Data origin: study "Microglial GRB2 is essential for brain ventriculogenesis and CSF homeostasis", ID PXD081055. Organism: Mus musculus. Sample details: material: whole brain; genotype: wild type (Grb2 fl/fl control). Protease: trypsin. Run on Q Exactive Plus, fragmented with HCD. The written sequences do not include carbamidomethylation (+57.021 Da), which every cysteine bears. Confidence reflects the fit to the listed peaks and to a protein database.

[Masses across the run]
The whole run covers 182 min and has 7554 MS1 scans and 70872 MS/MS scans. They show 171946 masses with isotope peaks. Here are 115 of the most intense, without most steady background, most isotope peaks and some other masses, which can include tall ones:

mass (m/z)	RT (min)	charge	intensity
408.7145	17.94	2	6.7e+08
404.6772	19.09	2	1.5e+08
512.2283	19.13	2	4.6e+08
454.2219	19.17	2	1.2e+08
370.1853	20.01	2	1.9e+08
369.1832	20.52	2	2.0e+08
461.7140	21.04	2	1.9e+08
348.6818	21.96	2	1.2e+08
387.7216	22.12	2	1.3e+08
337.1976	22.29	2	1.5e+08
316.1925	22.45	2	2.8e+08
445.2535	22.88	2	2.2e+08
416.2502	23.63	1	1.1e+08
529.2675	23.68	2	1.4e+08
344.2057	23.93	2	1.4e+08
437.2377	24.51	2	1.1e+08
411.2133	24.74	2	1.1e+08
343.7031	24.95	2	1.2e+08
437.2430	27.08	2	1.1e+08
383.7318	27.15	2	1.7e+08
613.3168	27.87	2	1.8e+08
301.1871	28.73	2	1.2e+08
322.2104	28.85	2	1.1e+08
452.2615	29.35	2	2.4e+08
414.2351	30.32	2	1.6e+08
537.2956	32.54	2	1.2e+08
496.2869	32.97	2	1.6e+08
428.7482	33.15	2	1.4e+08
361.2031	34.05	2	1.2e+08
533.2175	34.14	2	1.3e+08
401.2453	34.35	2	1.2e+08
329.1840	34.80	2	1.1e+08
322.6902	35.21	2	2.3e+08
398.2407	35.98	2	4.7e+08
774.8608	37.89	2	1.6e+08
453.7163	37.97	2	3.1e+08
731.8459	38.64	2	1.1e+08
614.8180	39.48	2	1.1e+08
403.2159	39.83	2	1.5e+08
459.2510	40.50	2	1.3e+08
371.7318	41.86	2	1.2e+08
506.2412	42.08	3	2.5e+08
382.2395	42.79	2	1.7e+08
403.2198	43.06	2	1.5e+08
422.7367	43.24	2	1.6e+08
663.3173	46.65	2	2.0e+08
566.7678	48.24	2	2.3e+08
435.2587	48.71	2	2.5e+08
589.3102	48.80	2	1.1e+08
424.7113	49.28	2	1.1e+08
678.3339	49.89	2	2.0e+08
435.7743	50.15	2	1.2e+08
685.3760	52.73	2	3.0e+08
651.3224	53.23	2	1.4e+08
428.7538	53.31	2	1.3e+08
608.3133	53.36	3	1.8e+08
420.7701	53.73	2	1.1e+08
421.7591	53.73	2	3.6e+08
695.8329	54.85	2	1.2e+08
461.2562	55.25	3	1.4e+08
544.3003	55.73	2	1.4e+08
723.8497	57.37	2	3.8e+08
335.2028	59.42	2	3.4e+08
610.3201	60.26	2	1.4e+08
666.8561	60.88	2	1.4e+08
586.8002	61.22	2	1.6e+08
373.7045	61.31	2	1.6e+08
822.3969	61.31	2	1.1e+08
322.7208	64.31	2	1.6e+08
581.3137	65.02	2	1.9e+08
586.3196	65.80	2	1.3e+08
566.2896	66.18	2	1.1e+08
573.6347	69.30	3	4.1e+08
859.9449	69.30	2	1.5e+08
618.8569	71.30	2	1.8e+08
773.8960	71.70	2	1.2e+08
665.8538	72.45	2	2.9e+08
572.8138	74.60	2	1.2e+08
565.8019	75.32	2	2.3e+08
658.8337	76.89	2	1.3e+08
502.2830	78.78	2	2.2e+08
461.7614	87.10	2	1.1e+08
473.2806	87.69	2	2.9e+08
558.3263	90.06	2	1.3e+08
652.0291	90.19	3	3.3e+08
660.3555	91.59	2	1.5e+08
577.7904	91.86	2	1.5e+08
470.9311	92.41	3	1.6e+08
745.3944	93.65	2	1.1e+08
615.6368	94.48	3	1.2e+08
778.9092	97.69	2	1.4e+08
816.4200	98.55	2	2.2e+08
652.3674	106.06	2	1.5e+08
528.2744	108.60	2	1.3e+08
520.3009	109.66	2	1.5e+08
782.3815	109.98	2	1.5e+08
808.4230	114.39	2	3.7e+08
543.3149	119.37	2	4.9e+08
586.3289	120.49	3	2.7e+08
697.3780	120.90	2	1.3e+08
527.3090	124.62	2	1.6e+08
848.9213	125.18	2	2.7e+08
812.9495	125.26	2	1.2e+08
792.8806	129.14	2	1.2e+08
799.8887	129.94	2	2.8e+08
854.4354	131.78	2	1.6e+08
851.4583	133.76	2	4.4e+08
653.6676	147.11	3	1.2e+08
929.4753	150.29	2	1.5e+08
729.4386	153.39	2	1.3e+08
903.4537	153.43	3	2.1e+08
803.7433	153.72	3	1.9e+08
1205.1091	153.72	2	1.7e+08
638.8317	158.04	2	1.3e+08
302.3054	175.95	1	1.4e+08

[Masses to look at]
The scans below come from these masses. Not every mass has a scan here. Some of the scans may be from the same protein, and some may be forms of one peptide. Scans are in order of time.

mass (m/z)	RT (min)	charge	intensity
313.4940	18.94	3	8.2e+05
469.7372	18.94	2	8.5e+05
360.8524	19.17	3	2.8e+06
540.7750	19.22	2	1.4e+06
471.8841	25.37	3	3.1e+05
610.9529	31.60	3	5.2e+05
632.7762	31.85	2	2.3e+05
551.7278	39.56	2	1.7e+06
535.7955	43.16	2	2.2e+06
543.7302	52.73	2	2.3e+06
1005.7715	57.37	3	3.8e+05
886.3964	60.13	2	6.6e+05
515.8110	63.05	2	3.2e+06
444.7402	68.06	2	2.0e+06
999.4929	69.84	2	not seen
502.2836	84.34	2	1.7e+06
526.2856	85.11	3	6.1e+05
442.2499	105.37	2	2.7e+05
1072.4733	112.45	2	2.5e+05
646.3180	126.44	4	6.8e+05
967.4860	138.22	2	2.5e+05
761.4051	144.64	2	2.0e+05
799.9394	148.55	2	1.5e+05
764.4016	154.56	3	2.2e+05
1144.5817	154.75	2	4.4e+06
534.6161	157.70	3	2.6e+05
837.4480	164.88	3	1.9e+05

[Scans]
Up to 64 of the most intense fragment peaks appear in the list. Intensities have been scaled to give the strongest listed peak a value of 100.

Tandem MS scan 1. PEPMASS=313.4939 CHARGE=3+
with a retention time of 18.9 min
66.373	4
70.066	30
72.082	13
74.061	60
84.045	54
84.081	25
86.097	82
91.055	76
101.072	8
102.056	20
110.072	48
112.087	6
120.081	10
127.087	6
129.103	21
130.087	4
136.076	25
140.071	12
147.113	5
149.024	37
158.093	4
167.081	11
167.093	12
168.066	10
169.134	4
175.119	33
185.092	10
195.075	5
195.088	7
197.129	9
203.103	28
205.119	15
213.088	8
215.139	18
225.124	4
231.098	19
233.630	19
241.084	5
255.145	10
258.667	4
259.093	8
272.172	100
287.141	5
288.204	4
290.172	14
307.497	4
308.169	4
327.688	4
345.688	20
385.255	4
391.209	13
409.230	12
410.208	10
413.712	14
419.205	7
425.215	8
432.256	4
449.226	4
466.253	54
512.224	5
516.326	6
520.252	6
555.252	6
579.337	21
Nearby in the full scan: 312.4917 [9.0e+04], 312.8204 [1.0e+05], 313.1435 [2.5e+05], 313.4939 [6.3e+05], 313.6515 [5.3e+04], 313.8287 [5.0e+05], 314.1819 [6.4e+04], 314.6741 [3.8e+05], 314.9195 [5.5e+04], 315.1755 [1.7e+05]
ID: TEELGHPR (99%)
Fragment annotation: 70.066 [imm. P]; 74.061 [a1]; 84.045 [imm. E-H2O]; 86.097 [imm. L/I]; 102.056 [imm. E]; 110.072 [imm. H]; 112.087 [imm. R-NH3]; 158.093 [y1-NH3]; 167.093 [int(GH-CO)]; 175.119 [y1]; 195.088 [int(GH)]; 203.103 [a2]; 205.119 [y3 2+]; 213.088 [b2-H2O]; 231.098 [b2]; 233.630 [y4 2+]; 241.084 [int(EE-H2O)]; 255.145 [y2-NH3]; 259.093 [int(EE)]; 272.172 [y2]; 290.172 [y5 2+]; 345.688 [y6-H2O 2+]; 409.230 [y3]; 410.208 [y7-H2O 2+]; 449.226 [y4-NH3]; 466.253 [y4]; 579.337 [y5]

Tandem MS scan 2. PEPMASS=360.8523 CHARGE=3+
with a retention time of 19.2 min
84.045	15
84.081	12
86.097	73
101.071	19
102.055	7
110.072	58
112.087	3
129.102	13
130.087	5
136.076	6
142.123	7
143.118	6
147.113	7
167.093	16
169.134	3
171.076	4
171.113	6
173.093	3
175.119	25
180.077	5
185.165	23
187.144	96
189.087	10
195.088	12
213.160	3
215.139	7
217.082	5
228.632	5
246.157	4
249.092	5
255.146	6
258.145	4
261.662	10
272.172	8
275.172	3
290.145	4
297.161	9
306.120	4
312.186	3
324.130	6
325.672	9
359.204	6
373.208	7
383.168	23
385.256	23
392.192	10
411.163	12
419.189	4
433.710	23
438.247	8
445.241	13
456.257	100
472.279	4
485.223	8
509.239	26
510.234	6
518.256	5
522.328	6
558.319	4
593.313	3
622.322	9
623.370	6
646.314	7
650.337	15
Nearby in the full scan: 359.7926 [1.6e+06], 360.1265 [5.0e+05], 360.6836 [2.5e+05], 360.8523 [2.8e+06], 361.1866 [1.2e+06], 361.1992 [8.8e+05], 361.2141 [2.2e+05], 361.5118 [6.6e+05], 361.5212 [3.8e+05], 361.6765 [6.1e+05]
ID: TISEGHPSPR (99%)
Fragment annotation: 84.045 [imm. E-H2O]; 86.097 [imm. L/I]; 102.055 [imm. E]; 110.072 [imm. H]; 112.087 [imm. R-NH3]; 167.093 [int(GH-CO)]; 175.119 [y1]; 187.144 [a2]; 189.087 [int(SE-CO)]; 195.088 [int(GH)]; 215.139 [b2]; 217.082 [int(SE)]; 228.632 [y4 2+]; 255.146 [y2-NH3]; 272.172 [y2]; 297.161 [y5 2+]; 306.120 [int(EGH-H2O)]; 324.130 [int(EGH)]; 325.672 [y6 2+]; 359.204 [y3]; 411.163 [int(SEGH)]; 433.710 [y8 2+]; 438.247 [y4-H2O]; 456.257 [y4]; 593.313 [y5]; 650.337 [y6]

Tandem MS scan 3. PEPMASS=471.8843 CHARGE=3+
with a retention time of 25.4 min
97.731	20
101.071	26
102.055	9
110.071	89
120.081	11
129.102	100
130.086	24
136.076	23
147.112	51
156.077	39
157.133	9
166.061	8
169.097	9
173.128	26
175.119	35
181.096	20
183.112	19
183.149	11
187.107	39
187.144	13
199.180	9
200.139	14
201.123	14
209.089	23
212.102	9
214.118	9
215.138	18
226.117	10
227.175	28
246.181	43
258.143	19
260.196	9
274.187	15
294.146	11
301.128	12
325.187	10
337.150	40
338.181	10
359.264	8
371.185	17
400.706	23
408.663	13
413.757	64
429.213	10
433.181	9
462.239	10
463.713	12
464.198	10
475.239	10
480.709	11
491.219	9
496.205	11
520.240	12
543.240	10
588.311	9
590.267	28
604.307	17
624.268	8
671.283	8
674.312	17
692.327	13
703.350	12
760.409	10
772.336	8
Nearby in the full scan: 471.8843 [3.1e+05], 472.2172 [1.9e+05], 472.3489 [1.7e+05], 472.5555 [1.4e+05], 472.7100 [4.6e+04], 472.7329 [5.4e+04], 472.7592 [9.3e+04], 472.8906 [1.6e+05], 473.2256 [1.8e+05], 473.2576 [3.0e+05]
ID: EPQVSTTTHYNH (75%)
Fragment annotation: 101.071 [imm. Q]; 102.055 [a1]; 110.071 [imm. H]; 136.076 [imm. Y]; 156.077 [y1]; 209.089 [b2-H2O]; 325.187 [int(PQV)]; 337.150 [b3-H2O]; 433.181 [y3]; 480.709 [y8 2+]; 671.283 [y5]; 772.336 [y6]

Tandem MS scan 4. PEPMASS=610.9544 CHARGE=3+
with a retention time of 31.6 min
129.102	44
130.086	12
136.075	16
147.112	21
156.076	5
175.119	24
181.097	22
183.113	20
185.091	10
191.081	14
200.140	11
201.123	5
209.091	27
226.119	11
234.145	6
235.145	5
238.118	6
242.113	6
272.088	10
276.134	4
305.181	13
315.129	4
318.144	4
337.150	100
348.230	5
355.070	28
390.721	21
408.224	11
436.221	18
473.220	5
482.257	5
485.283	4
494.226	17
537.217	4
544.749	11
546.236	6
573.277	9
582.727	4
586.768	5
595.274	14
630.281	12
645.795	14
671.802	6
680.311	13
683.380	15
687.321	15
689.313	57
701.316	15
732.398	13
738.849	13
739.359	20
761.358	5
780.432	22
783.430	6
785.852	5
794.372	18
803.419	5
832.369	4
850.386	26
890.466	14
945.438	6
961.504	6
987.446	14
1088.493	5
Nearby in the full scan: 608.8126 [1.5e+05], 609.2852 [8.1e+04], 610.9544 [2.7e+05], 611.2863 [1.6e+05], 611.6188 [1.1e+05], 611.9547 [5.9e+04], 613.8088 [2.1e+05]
ID: EPQVSTTTHYNHMGTK (99%)
Fragment annotation: 129.102 [y1-H2O]; 130.086 [y1-NH3]; 136.075 [imm. Y]; 147.112 [y1]; 209.091 [b2-H2O]; 226.119 [int(PQ)]; 305.181 [y3]; 337.150 [b3-H2O]; 436.221 [y4]; 494.226 [y8 2+]; 544.749 [y9 2+]; 573.277 [y5]; 595.274 [y10 2+]; 645.795 [y11 2+]; 680.311 [y12-H2O 2+]; 687.321 [y6]; 689.313 [y12 2+]; 738.849 [y13 2+]; 832.369 [y7-H2O]; 850.386 [y7]; 987.446 [y8]; 1088.493 [y9]

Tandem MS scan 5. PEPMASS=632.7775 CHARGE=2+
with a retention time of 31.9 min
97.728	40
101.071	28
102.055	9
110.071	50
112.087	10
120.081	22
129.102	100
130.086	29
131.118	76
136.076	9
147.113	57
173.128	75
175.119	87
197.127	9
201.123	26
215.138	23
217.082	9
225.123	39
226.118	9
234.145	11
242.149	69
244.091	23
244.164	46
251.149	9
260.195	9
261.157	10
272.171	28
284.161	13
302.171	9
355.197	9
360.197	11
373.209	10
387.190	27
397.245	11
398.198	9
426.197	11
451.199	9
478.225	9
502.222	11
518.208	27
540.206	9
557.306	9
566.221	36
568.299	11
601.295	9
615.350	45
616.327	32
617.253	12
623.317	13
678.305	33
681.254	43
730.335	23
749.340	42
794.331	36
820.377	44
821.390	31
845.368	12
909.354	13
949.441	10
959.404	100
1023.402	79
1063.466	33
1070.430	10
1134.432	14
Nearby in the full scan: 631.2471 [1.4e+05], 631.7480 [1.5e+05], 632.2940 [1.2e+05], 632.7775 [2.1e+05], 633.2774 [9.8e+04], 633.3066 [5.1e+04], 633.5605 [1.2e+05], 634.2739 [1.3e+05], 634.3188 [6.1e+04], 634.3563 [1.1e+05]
ID: LQNDLDDM[Oxidation]ER (99%)
Fragment annotation: 101.071 [imm. Q]; 102.055 [imm. E]; 112.087 [imm. R-NH3]; 175.119 [y1]; 225.123 [b2-NH3]; 242.149 [b2]; 451.199 [y3]; 502.222 [y4-CH4SO]; 566.221 [y4]; 617.253 [y5-CH4SO]; 681.254 [y5]; 730.335 [y6-CH4SO]; 794.331 [y6]; 909.354 [y7]; 959.404 [y8-CH4SO]; 1023.402 [y8]; 1134.432 [y9-NH3]

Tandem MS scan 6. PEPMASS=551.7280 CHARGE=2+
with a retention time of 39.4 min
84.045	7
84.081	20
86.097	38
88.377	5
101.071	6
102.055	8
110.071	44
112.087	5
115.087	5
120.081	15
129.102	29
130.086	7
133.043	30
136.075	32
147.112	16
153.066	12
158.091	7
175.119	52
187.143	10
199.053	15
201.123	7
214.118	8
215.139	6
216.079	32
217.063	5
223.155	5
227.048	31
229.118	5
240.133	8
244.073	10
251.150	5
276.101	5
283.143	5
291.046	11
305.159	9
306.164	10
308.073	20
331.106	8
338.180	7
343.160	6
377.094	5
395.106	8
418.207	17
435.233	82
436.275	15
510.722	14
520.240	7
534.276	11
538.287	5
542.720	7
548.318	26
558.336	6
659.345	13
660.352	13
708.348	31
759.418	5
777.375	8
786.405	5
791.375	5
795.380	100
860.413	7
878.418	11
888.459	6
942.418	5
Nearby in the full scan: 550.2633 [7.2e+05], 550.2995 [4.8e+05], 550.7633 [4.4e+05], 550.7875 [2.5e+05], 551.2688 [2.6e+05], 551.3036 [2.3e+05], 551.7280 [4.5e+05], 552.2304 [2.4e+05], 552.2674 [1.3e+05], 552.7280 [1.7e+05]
ID: CM[Oxidation]SCLPYR (99%)
Fragment annotation: 86.097 [imm. L/I]; 112.087 [imm. R-NH3]; 133.043 [a1]; 136.075 [imm. Y]; 158.091 [y1-NH3]; 175.119 [y1]; 244.073 [b2-CH4SO]; 308.073 [b2]; 331.106 [b3-CH4SO]; 338.180 [y2]; 377.094 [b3-H2O]; 395.106 [b3]; 418.207 [y3-NH3]; 435.233 [y3]; 542.720 [prec-H2O 2+]; 548.318 [y4]; 708.348 [y5]; 777.375 [y6-H2O]; 795.380 [y6]; 878.418 [y7-CH4SO]; 942.418 [y7]

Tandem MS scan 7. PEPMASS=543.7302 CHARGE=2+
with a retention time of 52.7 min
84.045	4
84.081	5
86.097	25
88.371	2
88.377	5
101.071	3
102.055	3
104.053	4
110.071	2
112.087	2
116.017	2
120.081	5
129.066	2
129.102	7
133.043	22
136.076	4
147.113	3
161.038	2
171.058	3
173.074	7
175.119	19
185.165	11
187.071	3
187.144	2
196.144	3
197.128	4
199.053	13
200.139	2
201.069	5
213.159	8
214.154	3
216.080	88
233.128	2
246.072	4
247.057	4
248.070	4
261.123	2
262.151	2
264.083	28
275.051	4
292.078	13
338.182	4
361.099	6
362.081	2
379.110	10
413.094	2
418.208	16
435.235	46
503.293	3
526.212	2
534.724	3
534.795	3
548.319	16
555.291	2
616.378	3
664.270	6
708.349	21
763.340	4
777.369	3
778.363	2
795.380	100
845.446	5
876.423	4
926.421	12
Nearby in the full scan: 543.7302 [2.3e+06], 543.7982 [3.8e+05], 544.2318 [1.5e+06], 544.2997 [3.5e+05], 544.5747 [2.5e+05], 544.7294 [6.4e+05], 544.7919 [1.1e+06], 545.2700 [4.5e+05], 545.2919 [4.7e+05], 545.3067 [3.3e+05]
Against scan 6, the neutral mass is about 16.00 Da lighter. Recurring here: scan 6's y1, y2, y3, y4, y5 and y6. Moved by the same mass: scan 6's b2 to 292.078, b3 to 379.110, y7 to 926.421.
ID: CMSCLPYR (99%)
Fragment annotation: 86.097 [imm. L/I]; 104.053 [imm. M]; 112.087 [imm. R-NH3]; 133.043 [a1]; 136.076 [imm. Y]; 175.119 [y1]; 233.128 [int(PY-CO)]; 248.070 [int(SC)]; 261.123 [int(PY)]; 264.083 [a2]; 292.078 [b2]; 338.182 [y2]; 361.099 [b3-H2O]; 379.110 [b3]; 418.208 [y3-NH3]; 435.235 [y3]; 534.724 [prec-H2O 2+]; 548.319 [y4]; 708.349 [y5]; 777.369 [y6-H2O]; 795.380 [y6]; 926.421 [y7]

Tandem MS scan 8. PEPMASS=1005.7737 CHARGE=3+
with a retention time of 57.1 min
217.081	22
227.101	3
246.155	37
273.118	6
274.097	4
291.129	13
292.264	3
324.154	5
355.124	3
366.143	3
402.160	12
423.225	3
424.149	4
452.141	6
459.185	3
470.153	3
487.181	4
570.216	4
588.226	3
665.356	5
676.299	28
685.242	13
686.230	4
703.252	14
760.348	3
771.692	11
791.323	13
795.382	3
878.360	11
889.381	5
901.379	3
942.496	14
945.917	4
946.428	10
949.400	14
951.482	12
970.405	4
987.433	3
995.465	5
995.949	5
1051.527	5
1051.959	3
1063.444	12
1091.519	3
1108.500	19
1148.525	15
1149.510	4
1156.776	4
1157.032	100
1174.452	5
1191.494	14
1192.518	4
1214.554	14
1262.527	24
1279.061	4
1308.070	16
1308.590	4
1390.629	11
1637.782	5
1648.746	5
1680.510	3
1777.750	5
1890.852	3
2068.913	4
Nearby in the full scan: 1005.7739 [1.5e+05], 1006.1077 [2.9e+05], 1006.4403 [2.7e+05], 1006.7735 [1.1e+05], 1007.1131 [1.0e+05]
ID: TDGQGEDPPEVLEEEKAQNASDGNSGDAR (99%)
Fragment annotation: 217.081 [b2]; 227.101 [int(PE)]; 246.155 [y2]; 273.118 [int(NAS)]; 324.154 [int(PPE)]; 402.160 [b4]; 423.225 [int(PPEV)]; 459.185 [b5]; 570.216 [b6-H2O]; 588.226 [b6]; 676.299 [y7]; 685.242 [b7-H2O]; 686.230 [b7-NH3]; 703.252 [b7]; 760.348 [y15 2+]; 791.323 [y8]; 878.360 [y9]; 889.381 [y17 2+]; 945.917 [y18 2+]; 949.400 [y10]; 995.465 [y19 2+]; 1063.444 [y11]; 1108.500 [y21 2+]; 1148.525 [y22-NH3 2+]; 1157.032 [y22 2+]; 1174.452 [y12-NH3]; 1191.494 [y12]; 1214.554 [y23 2+]; 1262.527 [y13]; 1279.061 [y24 2+]; 1390.629 [y14]; 1648.746 [y16]; 1777.750 [y17]; 1890.852 [y18]

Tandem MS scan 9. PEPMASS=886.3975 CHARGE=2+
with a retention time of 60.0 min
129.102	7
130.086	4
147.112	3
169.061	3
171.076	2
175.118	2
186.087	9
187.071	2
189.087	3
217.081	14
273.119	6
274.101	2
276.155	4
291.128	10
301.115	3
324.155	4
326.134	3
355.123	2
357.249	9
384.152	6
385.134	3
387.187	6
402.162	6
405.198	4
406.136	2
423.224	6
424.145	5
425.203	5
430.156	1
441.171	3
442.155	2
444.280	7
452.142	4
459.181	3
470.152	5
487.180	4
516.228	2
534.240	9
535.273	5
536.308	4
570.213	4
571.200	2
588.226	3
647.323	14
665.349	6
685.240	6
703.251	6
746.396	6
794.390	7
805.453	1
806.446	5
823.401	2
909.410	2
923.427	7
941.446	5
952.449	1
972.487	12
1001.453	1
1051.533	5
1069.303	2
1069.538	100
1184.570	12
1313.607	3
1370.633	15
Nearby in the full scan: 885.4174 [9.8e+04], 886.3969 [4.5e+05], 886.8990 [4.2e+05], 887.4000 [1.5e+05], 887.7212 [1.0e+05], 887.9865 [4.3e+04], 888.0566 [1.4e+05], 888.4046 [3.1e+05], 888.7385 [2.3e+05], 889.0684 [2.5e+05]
Compared with scan 8, the neutral mass is about 1243.52 Da lighter. Recurring here: scan 8's b2, b4, b5, b6 and b7. Shifted by that mass, divided by the ion's charge: that scan's y14 to 147.112 (y1 here), y17 to 534.240 (y4 here), y18 to 647.323 (y5 here), y22 2+ to 535.273 (y9 2+ here).
ID: TDGQGEDPPEVLEEEK (99%)
Fragment annotation: 129.102 [y1-H2O]; 130.086 [y1-NH3]; 147.112 [y1]; 169.061 [int(GE-H2O)]; 186.087 [int(GQ)]; 187.071 [int(GE)]; 189.087 [a2]; 217.081 [b2]; 274.101 [b3]; 276.155 [y2]; 301.115 [int(DGQ)]; 324.155 [int(PPE)]; 384.152 [b4-H2O]; 385.134 [b4-NH3]; 387.187 [y3-H2O]; 402.162 [b4]; 405.198 [y3]; 423.224 [int(PPEV)]; 430.156 [int(QGED)]; 441.171 [b5-H2O]; 442.155 [b5-NH3]; 459.181 [b5]; 516.228 [y4-H2O]; 534.240 [y4]; 535.273 [y9 2+]; 536.308 [int(PPEVL)]; 570.213 [b6-H2O]; 571.200 [b6-NH3]; 588.226 [b6]; 647.323 [y5]; 665.349 [int(PPEVLE)]; 685.240 [b7-H2O]; 703.251 [b7]; 746.396 [y6]; 972.487 [y8]; 1051.533 [y9-H2O]; 1069.538 [y9]; 1184.570 [y10]; 1313.607 [y11]; 1370.633 [y12]

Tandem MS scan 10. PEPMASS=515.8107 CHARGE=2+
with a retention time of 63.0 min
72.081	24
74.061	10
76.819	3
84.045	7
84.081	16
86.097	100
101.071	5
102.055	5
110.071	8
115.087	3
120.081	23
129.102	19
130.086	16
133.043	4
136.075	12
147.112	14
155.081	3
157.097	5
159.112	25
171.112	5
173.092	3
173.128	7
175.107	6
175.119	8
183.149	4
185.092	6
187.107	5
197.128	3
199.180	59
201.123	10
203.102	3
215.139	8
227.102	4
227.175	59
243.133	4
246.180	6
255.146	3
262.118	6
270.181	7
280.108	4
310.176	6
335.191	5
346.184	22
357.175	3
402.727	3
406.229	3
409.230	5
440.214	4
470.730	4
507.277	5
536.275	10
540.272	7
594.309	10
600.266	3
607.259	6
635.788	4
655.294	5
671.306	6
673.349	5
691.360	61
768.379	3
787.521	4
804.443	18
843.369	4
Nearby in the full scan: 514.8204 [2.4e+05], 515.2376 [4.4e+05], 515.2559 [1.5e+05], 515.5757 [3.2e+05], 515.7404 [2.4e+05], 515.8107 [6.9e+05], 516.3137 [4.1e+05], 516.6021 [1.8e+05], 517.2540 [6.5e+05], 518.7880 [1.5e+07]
ID: LLLPSTATSK (99%)
Fragment annotation: 74.061 [imm. T]; 84.081 [imm. K-NH3]; 86.097 [imm. L/I]; 129.102 [y1-H2O]; 130.086 [y1-NH3]; 147.112 [y1]; 155.081 [int(TA-H2O)]; 157.097 [int(PS-CO)]; 173.092 [int(TA)]; 185.092 [int(PS)]; 199.180 [a2]; 227.175 [b2]; 335.191 [y3]; 346.184 [y7 2+]; 357.175 [int(PSTA)]; 402.727 [y8 2+]; 406.229 [y4]; 507.277 [y5]; 594.309 [y6]; 673.349 [y7-H2O]; 691.360 [y7]; 804.443 [y8]

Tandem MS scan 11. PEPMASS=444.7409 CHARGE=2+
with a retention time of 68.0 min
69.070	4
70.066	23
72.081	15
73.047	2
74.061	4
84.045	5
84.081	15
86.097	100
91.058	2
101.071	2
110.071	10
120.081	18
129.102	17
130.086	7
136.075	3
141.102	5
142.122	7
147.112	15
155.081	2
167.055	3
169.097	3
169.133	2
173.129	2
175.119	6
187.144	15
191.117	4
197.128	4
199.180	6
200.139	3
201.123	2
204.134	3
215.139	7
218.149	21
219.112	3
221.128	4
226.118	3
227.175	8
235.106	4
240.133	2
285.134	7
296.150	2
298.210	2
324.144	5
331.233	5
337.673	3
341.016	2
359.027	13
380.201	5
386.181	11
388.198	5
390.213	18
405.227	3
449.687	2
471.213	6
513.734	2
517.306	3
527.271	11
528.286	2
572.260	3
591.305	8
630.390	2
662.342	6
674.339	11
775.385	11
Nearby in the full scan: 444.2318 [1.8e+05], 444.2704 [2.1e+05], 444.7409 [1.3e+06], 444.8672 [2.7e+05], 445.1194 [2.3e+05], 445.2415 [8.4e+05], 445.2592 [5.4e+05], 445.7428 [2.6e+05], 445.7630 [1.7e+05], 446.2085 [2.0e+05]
ID: ITFHWGK (99%)
Fragment annotation: 74.061 [imm. T]; 84.081 [imm. K-NH3]; 86.097 [imm. L/I]; 110.071 [imm. H]; 120.081 [imm. F]; 129.102 [y1-H2O]; 130.086 [y1-NH3]; 147.112 [y1]; 187.144 [a2]; 197.128 [b2-H2O]; 204.134 [y2]; 215.139 [b2]; 285.134 [int(FH)]; 296.150 [int(HW-CO)]; 324.144 [int(HW)]; 337.673 [y5 2+]; 386.181 [int(TFH)]; 388.198 [y6 2+]; 390.213 [y3]; 471.213 [int(FHW)]; 527.271 [y4]; 572.260 [int(TFHW)]; 674.339 [y5]; 775.385 [y6]

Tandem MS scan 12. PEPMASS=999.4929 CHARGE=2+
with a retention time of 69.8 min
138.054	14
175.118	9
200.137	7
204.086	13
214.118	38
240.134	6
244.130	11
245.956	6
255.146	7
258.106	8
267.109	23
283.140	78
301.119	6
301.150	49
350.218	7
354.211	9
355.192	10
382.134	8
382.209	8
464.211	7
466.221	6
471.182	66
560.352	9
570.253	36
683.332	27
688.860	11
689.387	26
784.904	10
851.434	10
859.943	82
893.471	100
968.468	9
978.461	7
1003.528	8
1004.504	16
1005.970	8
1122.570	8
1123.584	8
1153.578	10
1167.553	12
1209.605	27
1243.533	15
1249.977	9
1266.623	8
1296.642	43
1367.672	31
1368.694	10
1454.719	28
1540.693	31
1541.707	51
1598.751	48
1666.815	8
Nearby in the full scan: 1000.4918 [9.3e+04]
ID: VNSVGSSASSTQPLLVHEDA (99%)
Fragment annotation: 214.118 [b2]; 244.130 [int(SVG)]; 267.109 [int(HE)]; 283.140 [b3-H2O]; 301.150 [b3]; 350.218 [int(LVH)]; 382.134 [int(HED)]; 382.209 [b4-H2O]; 471.182 [y4]; 560.352 [int(PLLVH)]; 570.253 [y5]; 683.332 [y6]; 893.471 [y8]; 1003.528 [y9-H2O]; 1004.504 [y9-NH3]; 1122.570 [y10]; 1209.605 [y11]; 1296.642 [y12]; 1367.672 [y13]; 1454.719 [y14]; 1598.751 [y16]

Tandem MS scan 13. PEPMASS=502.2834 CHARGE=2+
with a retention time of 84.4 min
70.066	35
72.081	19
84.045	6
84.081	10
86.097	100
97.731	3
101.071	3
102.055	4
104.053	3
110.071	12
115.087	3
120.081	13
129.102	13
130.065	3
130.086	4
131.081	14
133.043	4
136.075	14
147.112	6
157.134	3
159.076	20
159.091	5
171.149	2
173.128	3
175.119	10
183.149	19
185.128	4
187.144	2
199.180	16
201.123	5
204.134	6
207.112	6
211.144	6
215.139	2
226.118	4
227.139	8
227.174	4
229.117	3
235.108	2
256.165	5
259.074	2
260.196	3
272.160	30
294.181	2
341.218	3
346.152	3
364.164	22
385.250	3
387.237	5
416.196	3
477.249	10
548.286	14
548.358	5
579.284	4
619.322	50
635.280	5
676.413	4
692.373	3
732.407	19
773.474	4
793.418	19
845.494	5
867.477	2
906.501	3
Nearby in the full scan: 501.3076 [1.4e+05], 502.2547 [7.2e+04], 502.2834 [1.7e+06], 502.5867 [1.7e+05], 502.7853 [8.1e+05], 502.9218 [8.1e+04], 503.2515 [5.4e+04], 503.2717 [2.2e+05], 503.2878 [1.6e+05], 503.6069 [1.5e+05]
ID: SALIAALCGK (99%)
Fragment annotation: 84.081 [imm. K-NH3]; 86.097 [imm. L/I]; 129.102 [y1-H2O]; 130.086 [y1-NH3]; 131.081 [a2]; 133.043 [imm. C(cam)]; 147.112 [y1]; 157.134 [int(AL-CO)]; 159.076 [b2]; 185.128 [int(AL)]; 199.180 [int(LI-CO)]; 204.134 [y2]; 227.174 [int(LI)]; 256.165 [int(IAA)]; 272.160 [b3]; 346.152 [y3-H2O]; 364.164 [y3]; 416.196 [int(AALC)]; 477.249 [y4]; 548.286 [y5]; 619.322 [y6]; 732.407 [y7]; 845.494 [y8]

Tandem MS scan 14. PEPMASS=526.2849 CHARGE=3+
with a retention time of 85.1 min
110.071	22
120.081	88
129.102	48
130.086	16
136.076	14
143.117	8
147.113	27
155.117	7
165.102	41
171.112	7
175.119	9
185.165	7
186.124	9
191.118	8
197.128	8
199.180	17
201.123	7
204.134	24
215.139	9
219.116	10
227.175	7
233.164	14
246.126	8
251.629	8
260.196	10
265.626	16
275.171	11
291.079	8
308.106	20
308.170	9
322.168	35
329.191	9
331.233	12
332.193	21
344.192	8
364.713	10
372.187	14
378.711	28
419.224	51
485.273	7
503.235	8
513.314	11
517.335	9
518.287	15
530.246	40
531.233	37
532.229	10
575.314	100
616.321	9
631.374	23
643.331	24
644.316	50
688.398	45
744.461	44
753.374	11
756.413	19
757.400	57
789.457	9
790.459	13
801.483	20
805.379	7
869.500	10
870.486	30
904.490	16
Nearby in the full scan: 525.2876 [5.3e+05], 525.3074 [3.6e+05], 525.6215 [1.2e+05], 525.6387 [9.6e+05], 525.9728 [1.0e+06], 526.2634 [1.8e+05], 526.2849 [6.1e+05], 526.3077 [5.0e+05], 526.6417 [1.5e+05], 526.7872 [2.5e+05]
ID: ELALDHGSLQALGPR (45%)
Fragment annotation: 110.071 [imm. H]; 165.102 [y3 2+]; 175.119 [y1]; 215.139 [a2]; 329.191 [y3]; 513.314 [y5]; 518.287 [y10 2+]; 616.321 [b12-NH3 2+]; 805.379 [b8-H2O]

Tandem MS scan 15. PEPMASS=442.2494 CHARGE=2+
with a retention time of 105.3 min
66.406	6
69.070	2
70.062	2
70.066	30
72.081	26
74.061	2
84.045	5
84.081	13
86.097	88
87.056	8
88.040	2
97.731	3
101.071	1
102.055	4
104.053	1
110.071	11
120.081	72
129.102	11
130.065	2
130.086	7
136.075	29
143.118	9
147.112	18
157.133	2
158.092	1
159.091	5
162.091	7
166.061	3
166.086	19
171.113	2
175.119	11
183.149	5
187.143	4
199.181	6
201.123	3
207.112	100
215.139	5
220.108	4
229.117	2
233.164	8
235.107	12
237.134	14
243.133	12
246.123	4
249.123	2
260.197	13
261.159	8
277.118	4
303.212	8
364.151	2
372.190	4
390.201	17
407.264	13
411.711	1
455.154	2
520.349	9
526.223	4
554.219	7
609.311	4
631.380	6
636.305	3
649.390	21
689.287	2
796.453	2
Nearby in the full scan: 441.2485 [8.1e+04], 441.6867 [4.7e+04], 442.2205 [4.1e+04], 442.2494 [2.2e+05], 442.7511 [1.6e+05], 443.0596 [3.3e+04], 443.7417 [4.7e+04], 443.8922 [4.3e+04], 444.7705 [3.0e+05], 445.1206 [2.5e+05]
ID: SFEIFIK (99%)
Fragment annotation: 84.045 [imm. E-H2O]; 84.081 [imm. K-NH3]; 86.097 [imm. L/I]; 102.055 [imm. E]; 120.081 [imm. F]; 129.102 [y1-H2O]; 130.086 [y1-NH3]; 147.112 [y1]; 207.112 [a2]; 215.139 [int(EI-CO)]; 233.164 [int(IF-CO)]; 235.107 [b2]; 243.133 [int(EI)]; 249.123 [int(FE-CO)]; 260.197 [y2]; 261.159 [int(IF)]; 277.118 [int(FE)]; 364.151 [b3]; 372.190 [int(FEI-H2O)]; 390.201 [int(FEI)]; 407.264 [y3]; 520.349 [y4]; 631.380 [y5-H2O]; 649.390 [y5]; 796.453 [y6]

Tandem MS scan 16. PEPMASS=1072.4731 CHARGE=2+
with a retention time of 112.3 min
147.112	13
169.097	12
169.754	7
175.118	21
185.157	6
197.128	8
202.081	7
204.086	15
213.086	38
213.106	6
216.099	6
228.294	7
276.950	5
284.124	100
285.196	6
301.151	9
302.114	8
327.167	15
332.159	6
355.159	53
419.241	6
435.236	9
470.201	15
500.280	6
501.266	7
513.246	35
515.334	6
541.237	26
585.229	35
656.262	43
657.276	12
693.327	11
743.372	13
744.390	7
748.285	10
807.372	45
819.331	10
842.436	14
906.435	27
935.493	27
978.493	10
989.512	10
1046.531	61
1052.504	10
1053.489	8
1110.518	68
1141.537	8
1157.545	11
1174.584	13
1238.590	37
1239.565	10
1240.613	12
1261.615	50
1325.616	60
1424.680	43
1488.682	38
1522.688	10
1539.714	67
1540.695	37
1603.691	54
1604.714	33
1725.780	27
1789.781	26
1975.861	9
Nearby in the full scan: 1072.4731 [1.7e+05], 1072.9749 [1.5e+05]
ID: APDAWDYSQGFVNEEM[Oxidation]IR (99%)
Fragment annotation: 169.097 [b2]; 175.118 [y1]; 213.086 [int(PD)]; 216.099 [int(SQ)]; 284.124 [b3]; 302.114 [int(WD)]; 327.167 [a4]; 355.159 [b4]; 435.236 [y3]; 470.201 [int(PDAW)]; 500.280 [y4-CH4SO]; 513.246 [a5]; 541.237 [b5]; 585.229 [int(PDAWD)]; 656.262 [b6]; 693.327 [y5]; 743.372 [y6-CH4SO]; 807.372 [y6]; 819.331 [b7]; 842.436 [y7-CH4SO]; 906.435 [y7]; 1046.531 [y9-CH4SO]; 1053.489 [y8]; 1110.518 [y9]; 1174.584 [y10-CH4SO]; 1238.590 [y10]; 1261.615 [y11-CH4SO]; 1325.616 [y11]; 1424.680 [y12-CH4SO]; 1488.682 [y12]; 1539.714 [y13-CH4SO]; 1603.691 [y13]; 1725.780 [y14-CH4SO]; 1789.781 [y14]; 1975.861 [y16]

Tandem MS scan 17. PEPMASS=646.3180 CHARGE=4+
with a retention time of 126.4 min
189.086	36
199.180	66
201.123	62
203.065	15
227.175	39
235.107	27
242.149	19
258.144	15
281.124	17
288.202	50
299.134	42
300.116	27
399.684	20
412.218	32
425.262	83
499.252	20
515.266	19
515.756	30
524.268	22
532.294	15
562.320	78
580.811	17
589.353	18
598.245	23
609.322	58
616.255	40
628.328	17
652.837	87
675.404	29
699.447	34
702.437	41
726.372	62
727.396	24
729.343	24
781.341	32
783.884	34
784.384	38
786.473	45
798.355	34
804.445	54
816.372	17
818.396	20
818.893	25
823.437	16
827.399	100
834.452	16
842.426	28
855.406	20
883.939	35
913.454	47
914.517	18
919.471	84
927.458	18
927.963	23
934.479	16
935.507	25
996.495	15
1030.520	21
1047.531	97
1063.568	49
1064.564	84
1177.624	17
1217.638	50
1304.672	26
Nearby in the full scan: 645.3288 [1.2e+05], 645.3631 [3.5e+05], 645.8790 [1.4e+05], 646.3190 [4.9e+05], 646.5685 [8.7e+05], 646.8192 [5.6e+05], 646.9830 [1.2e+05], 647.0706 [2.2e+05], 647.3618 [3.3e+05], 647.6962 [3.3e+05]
ID: TSEPSNLSISDFSGIQDELHHLR (99%)
Fragment annotation: 189.086 [b2]; 201.123 [int(LS)]; 203.065 [int(SD)]; 235.107 [int(FS)]; 242.149 [int(IQ)]; 258.144 [int(SGI)]; 281.124 [int(PSN-H2O)]; 288.202 [y2]; 299.134 [int(PSN)]; 300.116 [b3-H2O]; 412.218 [int(PSNL)]; 425.262 [y3]; 499.252 [int(PSNLS)]; 515.266 [y8-H2O 2+]; 515.756 [y8-NH3 2+]; 524.268 [y8 2+]; 562.320 [y4]; 580.811 [y9 2+]; 598.245 [b6-H2O]; 609.322 [y10 2+]; 616.255 [b6]; 652.837 [y11 2+]; 675.404 [y5]; 726.372 [y12 2+]; 729.343 [b7]; 783.884 [y13 2+]; 784.384 [y13 2+ iso1]; 798.355 [b8-H2O]; 804.445 [y6]; 816.372 [b8]; 818.396 [y14-H2O 2+]; 818.893 [y14-NH3 2+]; 827.399 [y14 2+]; 883.939 [y15 2+]; 919.471 [y7]; 927.458 [y16 2+]; 927.963 [y16 2+ iso1]; 1047.531 [y8]; 1217.638 [y10]; 1304.672 [y11]

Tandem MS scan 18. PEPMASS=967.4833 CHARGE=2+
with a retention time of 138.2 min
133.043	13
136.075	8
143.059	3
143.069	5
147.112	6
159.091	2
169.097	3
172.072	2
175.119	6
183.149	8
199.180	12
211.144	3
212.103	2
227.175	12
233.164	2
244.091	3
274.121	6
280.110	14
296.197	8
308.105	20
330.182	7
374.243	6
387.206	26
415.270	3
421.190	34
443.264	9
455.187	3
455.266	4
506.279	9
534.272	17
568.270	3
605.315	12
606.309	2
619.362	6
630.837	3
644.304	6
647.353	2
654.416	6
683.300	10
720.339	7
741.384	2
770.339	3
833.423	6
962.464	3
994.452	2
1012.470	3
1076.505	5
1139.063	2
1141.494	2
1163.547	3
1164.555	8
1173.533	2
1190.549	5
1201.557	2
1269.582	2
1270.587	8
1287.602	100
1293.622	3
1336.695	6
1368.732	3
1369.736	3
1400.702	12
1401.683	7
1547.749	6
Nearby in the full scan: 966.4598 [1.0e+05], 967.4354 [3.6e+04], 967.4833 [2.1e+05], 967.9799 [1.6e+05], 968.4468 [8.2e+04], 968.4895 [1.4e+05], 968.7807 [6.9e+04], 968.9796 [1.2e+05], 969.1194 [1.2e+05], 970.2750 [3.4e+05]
ID: LLCFLPNNELDSLEEK (99%)
Fragment annotation: 133.043 [imm. C(cam)]; 147.112 [y1]; 183.149 [int(LP-CO)]; 199.180 [a2]; 211.144 [int(LP)]; 212.103 [int(PN)]; 227.175 [b2]; 244.091 [int(NE)]; 274.121 [int(LC)]; 280.110 [int(CF-CO)]; 308.105 [int(CF)]; 387.206 [b3]; 421.190 [int(LCF)]; 455.187 [int(PNNE)]; 506.279 [a4]; 534.272 [b4]; 568.270 [int(PNNEL)]; 605.315 [y5]; 619.362 [a5]; 644.304 [y11 2+]; 647.353 [b5]; 683.300 [int(PNNELD)]; 720.339 [y6]; 833.423 [y7]; 962.464 [y8]; 1076.505 [y9]; 1173.533 [y10-NH3]; 1190.549 [y10]; 1269.582 [y11-H2O]; 1287.602 [y11]; 1547.749 [y13]

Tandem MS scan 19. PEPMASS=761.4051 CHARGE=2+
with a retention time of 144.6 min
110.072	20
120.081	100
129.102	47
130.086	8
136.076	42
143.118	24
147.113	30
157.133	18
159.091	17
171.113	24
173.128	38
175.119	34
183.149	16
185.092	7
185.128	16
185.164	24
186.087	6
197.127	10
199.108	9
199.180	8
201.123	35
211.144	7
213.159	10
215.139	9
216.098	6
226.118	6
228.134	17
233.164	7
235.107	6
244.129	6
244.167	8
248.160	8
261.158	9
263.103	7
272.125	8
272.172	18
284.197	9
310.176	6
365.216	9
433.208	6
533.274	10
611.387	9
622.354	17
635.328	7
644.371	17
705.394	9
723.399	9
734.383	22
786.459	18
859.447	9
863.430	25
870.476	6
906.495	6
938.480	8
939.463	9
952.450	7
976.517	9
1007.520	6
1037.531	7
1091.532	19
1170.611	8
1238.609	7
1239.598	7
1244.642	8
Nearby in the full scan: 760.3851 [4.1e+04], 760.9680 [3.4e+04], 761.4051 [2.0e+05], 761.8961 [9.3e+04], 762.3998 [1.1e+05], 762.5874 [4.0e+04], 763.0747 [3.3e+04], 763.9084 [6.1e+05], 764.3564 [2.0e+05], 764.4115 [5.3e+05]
ID: IGLFDLEVNCLTK (99%)
Fragment annotation: 120.081 [imm. F]; 129.102 [y1-H2O]; 130.086 [y1-NH3]; 143.118 [a2]; 147.113 [y1]; 171.113 [b2]; 248.160 [y2]; 284.197 [b3]; 433.208 [int(GLFD)]; 734.383 [y6]; 863.430 [y7]; 976.517 [y8]; 1091.532 [y9]; 1238.609 [y10]

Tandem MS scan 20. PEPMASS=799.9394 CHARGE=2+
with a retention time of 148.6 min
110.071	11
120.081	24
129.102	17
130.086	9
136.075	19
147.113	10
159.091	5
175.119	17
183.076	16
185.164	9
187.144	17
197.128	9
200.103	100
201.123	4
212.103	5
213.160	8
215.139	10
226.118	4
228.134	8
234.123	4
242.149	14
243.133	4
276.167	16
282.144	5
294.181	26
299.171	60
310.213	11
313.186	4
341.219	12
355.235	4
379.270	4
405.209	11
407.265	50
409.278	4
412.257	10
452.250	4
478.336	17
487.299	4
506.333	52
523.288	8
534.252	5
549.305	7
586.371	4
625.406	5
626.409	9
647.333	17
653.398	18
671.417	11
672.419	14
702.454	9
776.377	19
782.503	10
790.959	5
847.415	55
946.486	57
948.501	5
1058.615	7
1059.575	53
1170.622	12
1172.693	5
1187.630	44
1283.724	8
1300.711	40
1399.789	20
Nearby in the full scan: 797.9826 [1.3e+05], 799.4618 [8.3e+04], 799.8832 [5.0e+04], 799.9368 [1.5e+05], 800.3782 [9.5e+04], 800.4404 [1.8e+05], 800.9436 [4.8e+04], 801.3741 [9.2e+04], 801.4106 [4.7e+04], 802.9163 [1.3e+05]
ID: AQVLQLVAELEETR (99%)
Fragment annotation: 175.119 [y1]; 183.076 [b2-NH3]; 185.164 [int(VL-CO)]; 200.103 [b2]; 213.160 [int(VL)]; 215.139 [int(EL-CO)]; 228.134 [int(QV)]; 242.149 [int(LQ)]; 243.133 [int(EL)]; 276.167 [y2]; 282.144 [b3-NH3]; 299.171 [b3]; 341.219 [int(QVL)]; 355.235 [int(LQL)]; 405.209 [y3]; 412.257 [b4]; 523.288 [b5-NH3]; 534.252 [y4]; 625.406 [a6]; 647.333 [y5]; 653.398 [b6]; 776.377 [y6]; 847.415 [y7]; 946.486 [y8]; 1059.575 [y9]; 1187.630 [y10]; 1300.711 [y11]; 1399.789 [y12]

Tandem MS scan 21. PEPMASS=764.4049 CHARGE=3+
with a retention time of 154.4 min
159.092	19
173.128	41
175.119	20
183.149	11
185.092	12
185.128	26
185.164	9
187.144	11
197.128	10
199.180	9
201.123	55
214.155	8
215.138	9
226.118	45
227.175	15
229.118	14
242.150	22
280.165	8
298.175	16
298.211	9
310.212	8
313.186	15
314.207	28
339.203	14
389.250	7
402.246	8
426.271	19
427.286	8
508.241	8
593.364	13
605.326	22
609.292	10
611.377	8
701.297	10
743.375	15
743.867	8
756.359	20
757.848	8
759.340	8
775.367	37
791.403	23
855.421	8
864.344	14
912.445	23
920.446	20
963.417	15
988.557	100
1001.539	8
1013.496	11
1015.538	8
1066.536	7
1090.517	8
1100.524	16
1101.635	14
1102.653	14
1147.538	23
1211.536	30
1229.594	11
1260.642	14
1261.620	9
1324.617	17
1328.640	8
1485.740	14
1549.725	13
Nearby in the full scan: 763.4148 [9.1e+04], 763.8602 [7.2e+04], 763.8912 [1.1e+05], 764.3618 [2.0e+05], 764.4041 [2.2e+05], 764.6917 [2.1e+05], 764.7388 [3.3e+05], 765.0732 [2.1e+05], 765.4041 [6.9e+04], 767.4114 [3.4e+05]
ID: SLLLTTIPQIGSM[Oxidation]EWSETLR (99%)
Fragment annotation: 159.092 [imm. W]; 173.128 [a2]; 175.119 [y1]; 201.123 [b2]; 314.207 [b3]; 339.203 [int(IPQ)]; 389.250 [y3]; 427.286 [b4]; 605.326 [y5]; 611.377 [b6-H2O]; 775.367 [y13 2+]; 791.403 [y6]; 920.446 [y7]; 1090.517 [y9-CH4SO]; 1147.538 [y10-CH4SO]; 1211.536 [y10]; 1324.617 [y11]; 1549.725 [y13]

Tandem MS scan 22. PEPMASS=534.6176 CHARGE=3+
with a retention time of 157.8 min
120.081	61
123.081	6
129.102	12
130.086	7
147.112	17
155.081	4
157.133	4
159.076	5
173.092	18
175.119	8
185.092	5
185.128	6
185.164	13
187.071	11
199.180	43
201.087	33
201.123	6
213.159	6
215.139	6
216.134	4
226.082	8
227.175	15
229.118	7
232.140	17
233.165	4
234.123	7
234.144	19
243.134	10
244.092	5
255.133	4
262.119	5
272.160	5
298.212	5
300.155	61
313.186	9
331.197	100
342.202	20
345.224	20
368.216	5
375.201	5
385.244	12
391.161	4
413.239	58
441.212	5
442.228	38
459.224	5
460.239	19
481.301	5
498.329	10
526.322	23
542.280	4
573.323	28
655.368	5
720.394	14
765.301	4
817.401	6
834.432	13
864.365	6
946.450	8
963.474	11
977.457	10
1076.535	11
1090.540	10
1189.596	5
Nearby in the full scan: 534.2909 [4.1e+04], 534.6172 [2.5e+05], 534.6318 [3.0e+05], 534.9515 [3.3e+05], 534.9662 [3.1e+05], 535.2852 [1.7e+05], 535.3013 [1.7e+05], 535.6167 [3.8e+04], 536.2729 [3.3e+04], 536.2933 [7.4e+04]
ID: LDALLEQQNTIESK (99%)
Fragment annotation: 129.102 [y1-H2O]; 130.086 [y1-NH3]; 147.112 [y1]; 173.092 [y3-H2O 2+]; 201.123 [a2]; 216.134 [y2-H2O]; 229.118 [b2]; 234.144 [y2]; 272.160 [a3]; 298.212 [int(ALL)]; 300.155 [b3]; 385.244 [a4]; 413.239 [b4]; 498.329 [a5]; 526.322 [b5]; 655.368 [b6]; 1189.596 [y10]

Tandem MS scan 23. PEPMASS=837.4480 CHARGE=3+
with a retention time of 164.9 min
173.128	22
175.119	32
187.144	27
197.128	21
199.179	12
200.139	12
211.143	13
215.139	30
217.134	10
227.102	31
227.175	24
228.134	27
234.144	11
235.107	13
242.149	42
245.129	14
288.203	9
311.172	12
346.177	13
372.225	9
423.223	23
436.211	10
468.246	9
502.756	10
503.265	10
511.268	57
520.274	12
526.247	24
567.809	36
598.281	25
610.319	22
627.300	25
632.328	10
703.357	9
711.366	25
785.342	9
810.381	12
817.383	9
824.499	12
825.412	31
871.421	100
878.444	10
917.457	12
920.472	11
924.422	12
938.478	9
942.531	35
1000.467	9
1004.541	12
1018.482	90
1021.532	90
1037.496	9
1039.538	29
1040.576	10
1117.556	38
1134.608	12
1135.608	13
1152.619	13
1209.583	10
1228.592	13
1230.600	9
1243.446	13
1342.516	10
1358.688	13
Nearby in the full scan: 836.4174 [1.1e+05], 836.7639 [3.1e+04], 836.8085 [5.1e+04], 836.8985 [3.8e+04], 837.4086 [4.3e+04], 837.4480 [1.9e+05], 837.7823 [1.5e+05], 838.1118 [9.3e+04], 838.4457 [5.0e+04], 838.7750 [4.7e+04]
ID: TPGDQVLNLTILQVFPFTYESK (99%)
Fragment annotation: 187.144 [int(LT-CO)]; 197.128 [int(LT-H2O)]; 199.179 [int(IL-CO)]; 215.139 [int(LT)]; 217.134 [int(FP-CO)]; 227.175 [int(IL)]; 228.134 [a3]; 234.144 [y2]; 242.149 [int(LQ)]; 245.129 [int(FP)]; 346.177 [int(PFT)]; 436.211 [y7 2+]; 526.247 [y4]; 598.281 [b6]; 610.319 [int(PGDQVL)]; 627.300 [y5]; 711.366 [b7]; 825.412 [b8]; 871.421 [y7]; 920.472 [b9-H2O]; 938.478 [b9]; 1000.467 [y8-H2O]; 1018.482 [y8]; 1021.532 [b10-H2O]; 1039.538 [b10]; 1117.556 [y9]; 1134.608 [b11-H2O]; 1135.608 [b11-NH3]; 1152.619 [b11]; 1228.592 [y10-NH3]; 1358.688 [y11]

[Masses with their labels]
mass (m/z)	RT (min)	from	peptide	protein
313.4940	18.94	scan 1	TEELGHPR	Ppa2
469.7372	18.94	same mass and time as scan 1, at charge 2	TEELGHPR	Ppa2
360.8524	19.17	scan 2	TISEGHPSPR	Arsb
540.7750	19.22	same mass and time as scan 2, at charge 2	TISEGHPSPR	Arsb
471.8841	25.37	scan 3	EPQVSTTTHYNH (uncertain)	Ptprz1, if the peptide is right
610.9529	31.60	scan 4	EPQVSTTTHYNHMGTK	Ptprz1
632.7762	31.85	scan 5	LQNDLDDM[Oxidation]ER	Ccdc136
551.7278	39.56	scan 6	CM[Oxidation]SCLPYR	Ptprz1
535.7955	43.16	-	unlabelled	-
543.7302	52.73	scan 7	CMSCLPYR	Ptprz1
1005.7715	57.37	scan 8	TDGQGEDPPEVLEEEKAQNASDGNSGDAR	Irgq
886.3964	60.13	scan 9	TDGQGEDPPEVLEEEK	Irgq
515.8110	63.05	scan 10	LLLPSTATSK	Ptprz1
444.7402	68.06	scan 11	ITFHWGK	Ptprz1
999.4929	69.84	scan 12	VNSVGSSASSTQPLLVHEDA	Kit
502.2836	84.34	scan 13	SALIAALCGK	Irgq
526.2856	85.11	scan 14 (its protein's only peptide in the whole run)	ELALDHGSLQALGPR (only a guess)	Chadl, if the peptide is right (rests on one peptide)
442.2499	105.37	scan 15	SFEIFIK	Ptprj
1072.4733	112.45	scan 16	APDAWDYSQGFVNEEM[Oxidation]IR	Cyb5r3
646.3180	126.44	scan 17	TSEPSNLSISDFSGIQDELHHLR	Ccdc136
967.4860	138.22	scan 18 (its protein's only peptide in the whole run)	LLCFLPNNELDSLEEK	Ltn1 (rests on one peptide)
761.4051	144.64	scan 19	IGLFDLEVNCLTK	Atp9a
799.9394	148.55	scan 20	AQVLQLVAELEETR	Ccdc136
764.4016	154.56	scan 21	SLLLTTIPQIGSM[Oxidation]EWSETLR	Mtap
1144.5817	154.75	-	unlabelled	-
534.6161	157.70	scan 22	LDALLEQQNTIESK	Cog4
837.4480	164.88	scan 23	TPGDQVLNLTILQVFPFTYESK	Atp9a

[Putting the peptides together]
- Scans 4, 6, 7, 10 and 11: 4 peptides of Receptor-type tyrosine-protein phosphatase zeta (Ptprz1, B9EKR1). These scans cover residues 126-132, 458-473, 1400-1409 and 1448-1455 of its 2312 residues. Scan 3 may belong here too.
- Scans 5, 17 and 20: 3 peptides of Coiled-coil domain-containing protein 136 (Ccdc136, Q3TVA9). These scans cover residues 61-74, 176-185 and 205-227 of its 1136 residues.
- Scans 8, 9 and 13: 3 peptides of Immunity-related GTPase family Q protein (Irgq, Q8VIM9). These scans cover residues 21-30 and 329-357 of its 583 residues.
- Scans 19 and 23: 2 peptides of Probable phospholipid-transporting ATPase IIA (Atp9a, O70228). These scans cover residues 293-305 and 528-549 of its 1047 residues.